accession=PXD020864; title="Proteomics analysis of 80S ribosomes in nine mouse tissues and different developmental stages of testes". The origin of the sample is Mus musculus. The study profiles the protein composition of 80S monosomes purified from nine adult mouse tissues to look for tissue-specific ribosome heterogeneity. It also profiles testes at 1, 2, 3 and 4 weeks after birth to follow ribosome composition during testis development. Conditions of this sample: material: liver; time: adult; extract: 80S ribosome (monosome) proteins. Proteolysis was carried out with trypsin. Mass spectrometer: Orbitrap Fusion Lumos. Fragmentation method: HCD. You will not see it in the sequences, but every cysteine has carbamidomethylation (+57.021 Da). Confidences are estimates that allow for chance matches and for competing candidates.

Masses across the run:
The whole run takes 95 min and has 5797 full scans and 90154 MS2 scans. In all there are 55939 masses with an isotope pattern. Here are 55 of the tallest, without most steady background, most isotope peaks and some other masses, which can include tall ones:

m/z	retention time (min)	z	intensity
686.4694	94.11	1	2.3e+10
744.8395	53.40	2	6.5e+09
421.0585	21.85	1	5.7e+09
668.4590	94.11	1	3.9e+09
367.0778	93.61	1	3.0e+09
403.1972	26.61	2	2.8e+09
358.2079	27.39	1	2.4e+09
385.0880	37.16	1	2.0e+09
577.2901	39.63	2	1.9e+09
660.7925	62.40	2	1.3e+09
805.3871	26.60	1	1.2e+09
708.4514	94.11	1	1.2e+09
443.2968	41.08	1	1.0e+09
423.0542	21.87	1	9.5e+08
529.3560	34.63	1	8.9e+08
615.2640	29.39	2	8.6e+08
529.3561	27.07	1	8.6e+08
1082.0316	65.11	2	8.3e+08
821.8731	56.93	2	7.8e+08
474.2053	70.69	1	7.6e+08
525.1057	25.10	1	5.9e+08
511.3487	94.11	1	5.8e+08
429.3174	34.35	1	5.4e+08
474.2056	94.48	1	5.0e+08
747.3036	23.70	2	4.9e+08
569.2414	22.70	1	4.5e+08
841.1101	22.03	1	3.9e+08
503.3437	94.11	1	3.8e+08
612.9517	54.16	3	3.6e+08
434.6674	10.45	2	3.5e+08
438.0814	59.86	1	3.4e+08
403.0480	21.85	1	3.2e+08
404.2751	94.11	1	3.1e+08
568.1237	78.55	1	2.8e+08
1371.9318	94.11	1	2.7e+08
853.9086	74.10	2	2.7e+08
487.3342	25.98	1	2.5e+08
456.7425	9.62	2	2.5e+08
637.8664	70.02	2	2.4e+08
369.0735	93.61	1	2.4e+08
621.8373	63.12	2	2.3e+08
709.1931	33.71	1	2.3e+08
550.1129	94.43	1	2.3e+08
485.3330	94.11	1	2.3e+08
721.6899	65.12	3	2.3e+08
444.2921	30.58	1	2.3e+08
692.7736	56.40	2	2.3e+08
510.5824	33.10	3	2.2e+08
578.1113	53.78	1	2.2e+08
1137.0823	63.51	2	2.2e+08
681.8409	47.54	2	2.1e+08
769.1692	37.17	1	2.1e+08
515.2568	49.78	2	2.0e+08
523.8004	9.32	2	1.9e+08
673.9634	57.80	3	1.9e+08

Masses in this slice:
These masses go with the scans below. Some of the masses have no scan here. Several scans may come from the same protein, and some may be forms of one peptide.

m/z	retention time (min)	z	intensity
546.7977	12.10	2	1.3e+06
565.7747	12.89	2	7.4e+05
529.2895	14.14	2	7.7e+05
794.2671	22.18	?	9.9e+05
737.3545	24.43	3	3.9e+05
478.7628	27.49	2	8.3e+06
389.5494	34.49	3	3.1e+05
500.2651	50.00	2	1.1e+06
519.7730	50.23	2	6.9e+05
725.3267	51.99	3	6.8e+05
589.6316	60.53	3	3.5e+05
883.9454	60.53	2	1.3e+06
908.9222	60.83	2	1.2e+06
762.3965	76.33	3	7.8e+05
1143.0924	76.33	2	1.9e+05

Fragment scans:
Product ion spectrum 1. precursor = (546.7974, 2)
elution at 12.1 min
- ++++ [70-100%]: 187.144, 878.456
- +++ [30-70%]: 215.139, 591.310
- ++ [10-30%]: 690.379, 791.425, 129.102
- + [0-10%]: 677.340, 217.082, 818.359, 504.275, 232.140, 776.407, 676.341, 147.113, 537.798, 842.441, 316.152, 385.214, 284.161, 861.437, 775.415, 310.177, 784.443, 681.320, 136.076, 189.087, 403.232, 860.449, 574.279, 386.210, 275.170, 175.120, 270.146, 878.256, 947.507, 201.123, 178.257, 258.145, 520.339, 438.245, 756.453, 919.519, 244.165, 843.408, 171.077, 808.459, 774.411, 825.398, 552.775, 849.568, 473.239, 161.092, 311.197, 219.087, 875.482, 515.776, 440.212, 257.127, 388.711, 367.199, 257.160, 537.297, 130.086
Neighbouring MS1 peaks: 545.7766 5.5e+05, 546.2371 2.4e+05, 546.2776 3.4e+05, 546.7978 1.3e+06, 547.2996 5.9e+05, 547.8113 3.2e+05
What each peak is: y1-H2O at 129.10, y1-NH3 at 130.09, y1 at 147.11, internal ST-CO at 161.09, internal ST-H2O at 171.08, a2 at 187.14, internal ST at 189.09, internal LS at 201.12, b2 at 215.14, y2-H2O at 257.16, y2-NH3 at 258.15, y2 at 275.17, b3-H2O at 284.16, y3 at 403.23, y4 at 504.28, parent-H2O++ at 537.80, y5-NH3 at 574.28, y5 at 591.31, y7 at 791.43, y8-H2O at 860.45, y8-NH3 at 861.44, y8 at 878.46
Best candidate: TLSTVSTQQK
Estimated confidence: 0.99
Next best: none found

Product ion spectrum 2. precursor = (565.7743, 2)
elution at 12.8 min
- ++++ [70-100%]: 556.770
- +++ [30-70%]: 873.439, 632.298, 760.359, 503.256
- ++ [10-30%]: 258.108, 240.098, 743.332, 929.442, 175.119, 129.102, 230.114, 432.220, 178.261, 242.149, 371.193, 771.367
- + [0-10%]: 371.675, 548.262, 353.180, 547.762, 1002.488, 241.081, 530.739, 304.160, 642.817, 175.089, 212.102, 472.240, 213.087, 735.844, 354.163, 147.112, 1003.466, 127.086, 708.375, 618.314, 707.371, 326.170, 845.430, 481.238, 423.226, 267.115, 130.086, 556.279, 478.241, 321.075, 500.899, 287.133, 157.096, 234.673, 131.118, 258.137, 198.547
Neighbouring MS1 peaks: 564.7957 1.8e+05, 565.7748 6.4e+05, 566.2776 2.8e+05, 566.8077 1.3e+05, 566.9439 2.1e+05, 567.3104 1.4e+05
What each peak is: y1 at 175.12, a2 at 230.11, b2-H2O at 240.10, b2-NH3 at 241.08, internal LQ at 242.15, b2 at 258.11, y2-NH3 at 287.13, y2 at 304.16, b3-H2O at 353.18, b3-NH3 at 354.16, b3 at 371.19, y6-H2O++ at 371.68, y3 at 432.22, b4-H2O at 481.24, y4 at 503.26, parent-H2O++ at 556.77, y5 at 632.30, y6-NH3 at 743.33, y6 at 760.36, y7 at 873.44, y8 at 1002.49
Best candidate: QELQEAQER
Estimated confidence: 0.99
Next best: none found

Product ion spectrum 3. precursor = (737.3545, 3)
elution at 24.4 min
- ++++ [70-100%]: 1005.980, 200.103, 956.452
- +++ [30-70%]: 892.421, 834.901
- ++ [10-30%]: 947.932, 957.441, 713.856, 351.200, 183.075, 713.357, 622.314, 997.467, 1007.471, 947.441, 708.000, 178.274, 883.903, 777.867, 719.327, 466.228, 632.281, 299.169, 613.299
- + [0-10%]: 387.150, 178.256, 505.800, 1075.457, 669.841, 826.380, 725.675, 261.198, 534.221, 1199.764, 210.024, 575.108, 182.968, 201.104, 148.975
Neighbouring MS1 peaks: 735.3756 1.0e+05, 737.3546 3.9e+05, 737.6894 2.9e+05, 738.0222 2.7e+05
What each peak is: b2-NH3 at 183.08, b2 at 200.10, b3 at 299.17, internal EQE at 387.15, y10++ at 613.30, y11++ at 669.84, y12++ at 713.36, y12++ iso1 at 713.86, y13++ at 777.87, y14-NH3++ at 826.38, y14++ at 834.90, y15-NH3++ at 883.90, y15++ at 892.42, y16-H2O++ at 947.44, y16-NH3++ at 947.93, y16++ at 956.45, y17-NH3++ at 997.47, y17++ at 1005.98
Best candidate: AQVQDNESLSHLNREQEGR
Estimated confidence: 0.90
Next best: none found

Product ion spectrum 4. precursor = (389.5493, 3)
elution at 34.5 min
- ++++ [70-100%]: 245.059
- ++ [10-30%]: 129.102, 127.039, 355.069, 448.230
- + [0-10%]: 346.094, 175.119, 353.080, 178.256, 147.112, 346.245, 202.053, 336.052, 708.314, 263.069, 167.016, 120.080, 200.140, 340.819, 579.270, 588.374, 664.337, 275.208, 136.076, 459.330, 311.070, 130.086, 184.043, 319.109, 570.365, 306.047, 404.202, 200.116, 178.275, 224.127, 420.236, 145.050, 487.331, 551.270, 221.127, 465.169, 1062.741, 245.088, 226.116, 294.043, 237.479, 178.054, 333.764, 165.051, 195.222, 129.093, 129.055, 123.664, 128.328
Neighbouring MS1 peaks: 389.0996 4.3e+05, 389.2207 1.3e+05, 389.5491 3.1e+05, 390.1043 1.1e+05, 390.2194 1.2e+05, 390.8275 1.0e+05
What each peak is: Imm-F at 120.08, y1-H2O at 129.10, y1-NH3 at 130.09, y1 at 147.11, b1 at 200.12, y2 at 275.21, y3 at 346.25, a3 at 420.24, b3 at 448.23, y4 at 459.33, y5-H2O at 570.37, b4 at 579.27, y5 at 588.37, b5 at 708.31
Best candidate: (carb)-RFTMELAKK
Estimated confidence: 0.85
Next best: something unlisted - 0.15

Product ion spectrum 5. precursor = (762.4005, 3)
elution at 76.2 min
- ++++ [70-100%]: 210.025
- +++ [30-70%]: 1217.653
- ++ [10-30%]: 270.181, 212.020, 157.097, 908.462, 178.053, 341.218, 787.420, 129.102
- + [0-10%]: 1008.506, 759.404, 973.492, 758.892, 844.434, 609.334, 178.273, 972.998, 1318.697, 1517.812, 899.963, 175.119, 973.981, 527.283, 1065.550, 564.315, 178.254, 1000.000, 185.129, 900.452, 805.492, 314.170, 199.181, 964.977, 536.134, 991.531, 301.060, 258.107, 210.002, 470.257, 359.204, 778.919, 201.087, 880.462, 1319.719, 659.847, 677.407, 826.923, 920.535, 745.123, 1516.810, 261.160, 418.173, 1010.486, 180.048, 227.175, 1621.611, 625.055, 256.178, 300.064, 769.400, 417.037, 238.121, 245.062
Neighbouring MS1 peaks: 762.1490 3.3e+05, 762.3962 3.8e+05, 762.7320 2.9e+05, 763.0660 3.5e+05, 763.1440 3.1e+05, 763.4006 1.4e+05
What each peak is: a1 at 129.10, b1 at 157.10, y1 at 175.12, internal IA at 185.13, internal AE at 201.09, internal AEG at 258.11, internal IF at 261.16, b2 at 270.18, internal IAE at 314.17, b3 at 341.22, b4 at 470.26, b5 at 527.28, y4 at 564.32, y10++ at 609.33, y11++ at 659.85, y5 at 677.41, y13++ at 758.89, y14++ at 787.42, y6 at 805.49, y15++ at 844.43, y17-NH3++ at 899.96, y17++ at 908.46, y7 at 920.54, y18++ at 973.00, y18++ iso1 at 973.49, b19++ at 991.53, y19-NH3++ at 1000.00, y19++ at 1008.51, y10 at 1217.65, y11 at 1318.70, y13 at 1516.81, y13 iso1 at 1517.81
Best candidate: (carb)-IIAEGANGPTTPEADKIFLER
Estimated confidence: 0.85
Next best: something unlisted - 0.15

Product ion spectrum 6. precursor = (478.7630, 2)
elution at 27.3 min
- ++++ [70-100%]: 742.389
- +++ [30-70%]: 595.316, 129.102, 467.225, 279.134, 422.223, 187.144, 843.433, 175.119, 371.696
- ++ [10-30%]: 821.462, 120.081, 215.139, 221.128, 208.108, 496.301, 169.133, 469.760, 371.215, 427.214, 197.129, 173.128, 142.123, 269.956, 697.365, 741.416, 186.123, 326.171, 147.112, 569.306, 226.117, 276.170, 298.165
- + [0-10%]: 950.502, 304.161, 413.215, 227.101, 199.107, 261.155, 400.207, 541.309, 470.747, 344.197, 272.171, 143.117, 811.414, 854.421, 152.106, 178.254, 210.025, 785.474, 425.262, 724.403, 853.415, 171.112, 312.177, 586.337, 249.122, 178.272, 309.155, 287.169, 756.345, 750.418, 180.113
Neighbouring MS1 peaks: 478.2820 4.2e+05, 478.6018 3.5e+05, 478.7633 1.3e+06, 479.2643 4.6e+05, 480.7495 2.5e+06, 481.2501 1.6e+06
What each peak is: Imm-F at 120.08, y1 at 175.12, a2 at 187.14, b2-H2O at 197.13, b2 at 215.14, internal TF-CO at 221.13, internal TF at 249.12, internal FK at 276.17, y4++ at 298.17, y2 at 304.16, b3-H2O at 344.20, y5++ at 371.70, y6-H2O++ at 413.22, y6++ at 422.22, y3 at 467.23, parent-H2O++ at 469.76, y4 at 595.32, y5 at 742.39, y6 at 843.43
Best candidate: LTFKYER
Estimated confidence: 0.99
Next best: none found

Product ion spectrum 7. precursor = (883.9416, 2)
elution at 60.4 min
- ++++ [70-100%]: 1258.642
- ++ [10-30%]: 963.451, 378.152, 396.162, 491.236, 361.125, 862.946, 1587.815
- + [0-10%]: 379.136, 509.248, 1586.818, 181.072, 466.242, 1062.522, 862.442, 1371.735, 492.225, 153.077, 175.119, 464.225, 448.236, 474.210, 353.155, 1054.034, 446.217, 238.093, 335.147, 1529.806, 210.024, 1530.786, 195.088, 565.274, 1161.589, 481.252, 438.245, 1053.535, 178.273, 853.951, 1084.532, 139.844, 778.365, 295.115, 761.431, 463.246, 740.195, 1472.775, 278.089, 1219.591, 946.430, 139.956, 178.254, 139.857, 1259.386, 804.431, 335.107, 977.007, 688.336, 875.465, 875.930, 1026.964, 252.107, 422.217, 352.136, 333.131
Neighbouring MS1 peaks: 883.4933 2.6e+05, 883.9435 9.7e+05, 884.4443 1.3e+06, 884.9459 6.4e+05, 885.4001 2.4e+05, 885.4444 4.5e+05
What each peak is: a1 at 153.08, y1 at 175.12, b1 at 181.07, b2 at 238.09, b3 at 295.12, b4-H2O at 378.15, b4 at 396.16, a5 at 481.25, b5-H2O at 491.24, b5 at 509.25, y4 at 565.27, b8 at 804.43, y8-NH3 at 946.43, y8 at 963.45, y9 at 1062.52, y10 at 1161.59, y11 at 1258.64, y12 at 1371.74, y13 at 1472.78, y14 at 1529.81, y15 at 1586.82, y15 iso1 at 1587.82
Best candidate: (carb)-HGGTIPVVPTAEFQDR
Estimated confidence: 0.90
Next best: none found

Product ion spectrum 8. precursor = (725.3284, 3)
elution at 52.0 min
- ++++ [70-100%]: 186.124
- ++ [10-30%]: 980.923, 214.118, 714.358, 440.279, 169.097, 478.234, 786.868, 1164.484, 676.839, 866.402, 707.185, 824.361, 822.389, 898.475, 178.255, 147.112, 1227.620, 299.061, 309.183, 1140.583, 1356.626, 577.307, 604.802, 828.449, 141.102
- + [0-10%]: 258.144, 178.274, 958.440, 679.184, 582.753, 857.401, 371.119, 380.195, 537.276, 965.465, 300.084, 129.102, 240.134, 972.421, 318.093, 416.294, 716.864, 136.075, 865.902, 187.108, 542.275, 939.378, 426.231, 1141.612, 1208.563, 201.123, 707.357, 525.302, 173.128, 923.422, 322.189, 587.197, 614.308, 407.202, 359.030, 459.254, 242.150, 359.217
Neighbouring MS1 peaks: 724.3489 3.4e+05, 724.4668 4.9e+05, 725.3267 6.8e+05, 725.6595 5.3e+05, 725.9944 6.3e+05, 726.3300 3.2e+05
What each peak is: y1-H2O at 129.10, y1 at 147.11, a2 at 186.12, b2 at 214.12, y2-H2O at 258.14, internal DDS-H2O at 300.08, internal DDS at 318.09, internal ALH at 322.19, y3 at 407.20, y4 at 478.23, y5 at 577.31, y11++ at 614.31, y6 at 714.36, y14++ at 786.87, y15++ at 822.39, y16-NH3++ at 857.40, y16++ at 865.90, y8 at 898.48, y17++ at 923.42, y18-NH3++ at 972.42, y18++ at 980.92, y10 at 1140.58, y11 at 1227.62
Best candidate: NVDDSASEESNQALHVAMEK
Estimated confidence: 0.99
Next best: none found

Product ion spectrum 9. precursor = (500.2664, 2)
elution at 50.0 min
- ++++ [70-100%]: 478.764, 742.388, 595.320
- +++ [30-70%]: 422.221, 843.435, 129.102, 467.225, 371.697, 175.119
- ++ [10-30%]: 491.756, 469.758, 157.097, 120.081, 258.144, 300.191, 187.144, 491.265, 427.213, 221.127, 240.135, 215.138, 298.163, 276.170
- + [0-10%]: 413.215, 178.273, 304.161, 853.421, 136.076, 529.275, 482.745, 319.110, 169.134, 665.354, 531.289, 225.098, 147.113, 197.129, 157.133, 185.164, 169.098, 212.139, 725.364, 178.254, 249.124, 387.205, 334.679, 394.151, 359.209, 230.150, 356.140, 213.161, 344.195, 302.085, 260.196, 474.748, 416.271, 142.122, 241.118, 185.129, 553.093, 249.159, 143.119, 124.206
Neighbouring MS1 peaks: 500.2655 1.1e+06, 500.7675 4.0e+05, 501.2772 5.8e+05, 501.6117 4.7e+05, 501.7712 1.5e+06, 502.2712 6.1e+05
Against scan 6, this peptide measures about 43.01 Da heavier. The peaks in common include scan 6's y2, y3, y4, y4++, y5, y5++, y6 and y6++. Moved by the same mass: that scan's b2 to 258.14.
What each peak is: Imm-F at 120.08, a1 at 129.10, Imm-Y at 136.08, b1 at 157.10, y1 at 175.12, internal TF-CO at 221.13, a2 at 230.15, b2-H2O at 240.14, internal TF at 249.12, b2 at 258.14, internal FK at 276.17, y4++ at 298.16, y2 at 304.16, y5++ at 371.70, b3-H2O at 387.21, y6++ at 422.22, y3 at 467.23, parent-H2O++ at 491.27, parent-NH3++ at 491.76, y4 at 595.32, y5-NH3 at 725.36, y5 at 742.39, y6 at 843.44
Best candidate: (carb)-LTFKYER
Estimated confidence: 0.85
Next best: something unlisted - 0.15

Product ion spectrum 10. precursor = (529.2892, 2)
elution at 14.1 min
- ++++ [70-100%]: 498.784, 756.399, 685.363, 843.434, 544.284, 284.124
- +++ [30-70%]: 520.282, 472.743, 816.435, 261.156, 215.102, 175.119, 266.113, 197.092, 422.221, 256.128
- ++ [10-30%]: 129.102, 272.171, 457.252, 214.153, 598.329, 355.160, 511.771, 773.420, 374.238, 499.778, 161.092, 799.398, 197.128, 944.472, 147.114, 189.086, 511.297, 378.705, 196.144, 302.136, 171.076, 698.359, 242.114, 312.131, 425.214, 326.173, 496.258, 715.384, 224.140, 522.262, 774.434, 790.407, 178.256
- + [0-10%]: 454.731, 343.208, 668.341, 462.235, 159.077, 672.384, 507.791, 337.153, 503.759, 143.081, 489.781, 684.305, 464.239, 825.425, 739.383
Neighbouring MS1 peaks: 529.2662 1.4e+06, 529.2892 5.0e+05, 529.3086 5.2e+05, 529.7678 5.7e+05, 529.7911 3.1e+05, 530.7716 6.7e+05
What each peak is: y1 at 175.12, a2 at 214.15, b2-H2O at 224.14, y2 at 272.17, b3-NH3 at 326.17, y3 at 343.21, y4 at 457.25, parent-H2O++ at 520.28, y5 at 544.28, b6-NH3 at 698.36, b6 at 715.38, y7-NH3 at 799.40, y7 at 816.44
Best candidate: QLTK(carb)SNAPR
Estimated confidence: 0.90
Next best: none found

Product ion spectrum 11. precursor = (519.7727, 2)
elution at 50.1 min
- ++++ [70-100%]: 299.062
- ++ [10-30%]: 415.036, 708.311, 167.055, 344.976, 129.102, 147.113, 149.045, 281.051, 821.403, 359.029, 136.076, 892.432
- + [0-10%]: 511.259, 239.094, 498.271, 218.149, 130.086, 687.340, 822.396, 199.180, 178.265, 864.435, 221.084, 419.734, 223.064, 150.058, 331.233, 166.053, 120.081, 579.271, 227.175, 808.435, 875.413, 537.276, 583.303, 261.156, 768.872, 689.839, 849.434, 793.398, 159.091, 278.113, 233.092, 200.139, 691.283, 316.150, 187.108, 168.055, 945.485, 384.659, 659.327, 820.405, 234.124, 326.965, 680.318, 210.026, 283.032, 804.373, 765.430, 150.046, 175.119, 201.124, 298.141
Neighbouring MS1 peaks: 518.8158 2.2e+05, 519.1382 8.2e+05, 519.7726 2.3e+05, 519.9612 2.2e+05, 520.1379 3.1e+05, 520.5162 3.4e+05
Against scan 4, the neutral mass is about 128.10 Da lighter. Recurring here: scan 4's b4, b5 and y1. Moved by the same mass: scan 4's y3 to 218.15 (y2 here), y4 to 331.23 (y3 here).
What each peak is: Imm-F at 120.08, y1-H2O at 129.10, y1-NH3 at 130.09, y1 at 147.11, y2-H2O at 200.14, y2-NH3 at 201.12, y2 at 218.15, y3 at 331.23, parent-NH3++ at 511.26, b4 at 579.27, a5 at 680.32, b5-NH3 at 691.28, b5 at 708.31, a6 at 793.40, b6-NH3 at 804.37, b6 at 821.40, y7-NH3 at 822.40, a7 at 864.44, b7-NH3 at 875.41, b7 at 892.43
Best candidate: (carb)-RFTMELAK
Estimated confidence: 0.70
Next best: something unlisted - 0.30

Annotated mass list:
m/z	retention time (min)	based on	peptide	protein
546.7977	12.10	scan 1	TLSTVSTQQK	Golga2
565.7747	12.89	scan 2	QELQEAQER	Golga2
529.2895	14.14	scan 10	QLTK(carb)SNAPR	Glud1
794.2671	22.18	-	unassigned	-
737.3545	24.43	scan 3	AQVQDNESLSHLNREQEGR	Golga2
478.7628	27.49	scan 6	LTFKYER	Glud1
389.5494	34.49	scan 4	(carb)-RFTMELAKK	Glud1
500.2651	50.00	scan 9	(carb)-LTFKYER	Glud1
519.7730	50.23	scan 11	(carb)-RFTMELAK (uncertain)	Glud1, if the peptide is right
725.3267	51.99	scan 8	NVDDSASEESNQALHVAMEK	Golga2
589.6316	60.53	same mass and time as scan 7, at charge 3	(carb)-HGGTIPVVPTAEFQDR	Glud1
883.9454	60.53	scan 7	(carb)-HGGTIPVVPTAEFQDR	Glud1
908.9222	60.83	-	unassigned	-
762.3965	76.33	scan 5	(carb)-IIAEGANGPTTPEADKIFLER	Glud1
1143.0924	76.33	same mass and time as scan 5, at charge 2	(carb)-IIAEGANGPTTPEADKIFLER	Glud1

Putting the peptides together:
- Scans 1, 2, 3 and 8: 4 peptides of Golgin subfamily A member 2 (Golga2, Q921M4). These scans cover residues 271-280, 485-503, 673-681 and 785-804 of its 999 residues.
- Scans 4, 5, 6, 7, 9 and 10: 5 peptides of Glutamate dehydrogenase 1, mitochondrial (Glud1, P26443). These scans cover residues 204-212, 387-395, 400-420, 454-460 and 481-496 of its 558 residues. Scan 11 may belong here too.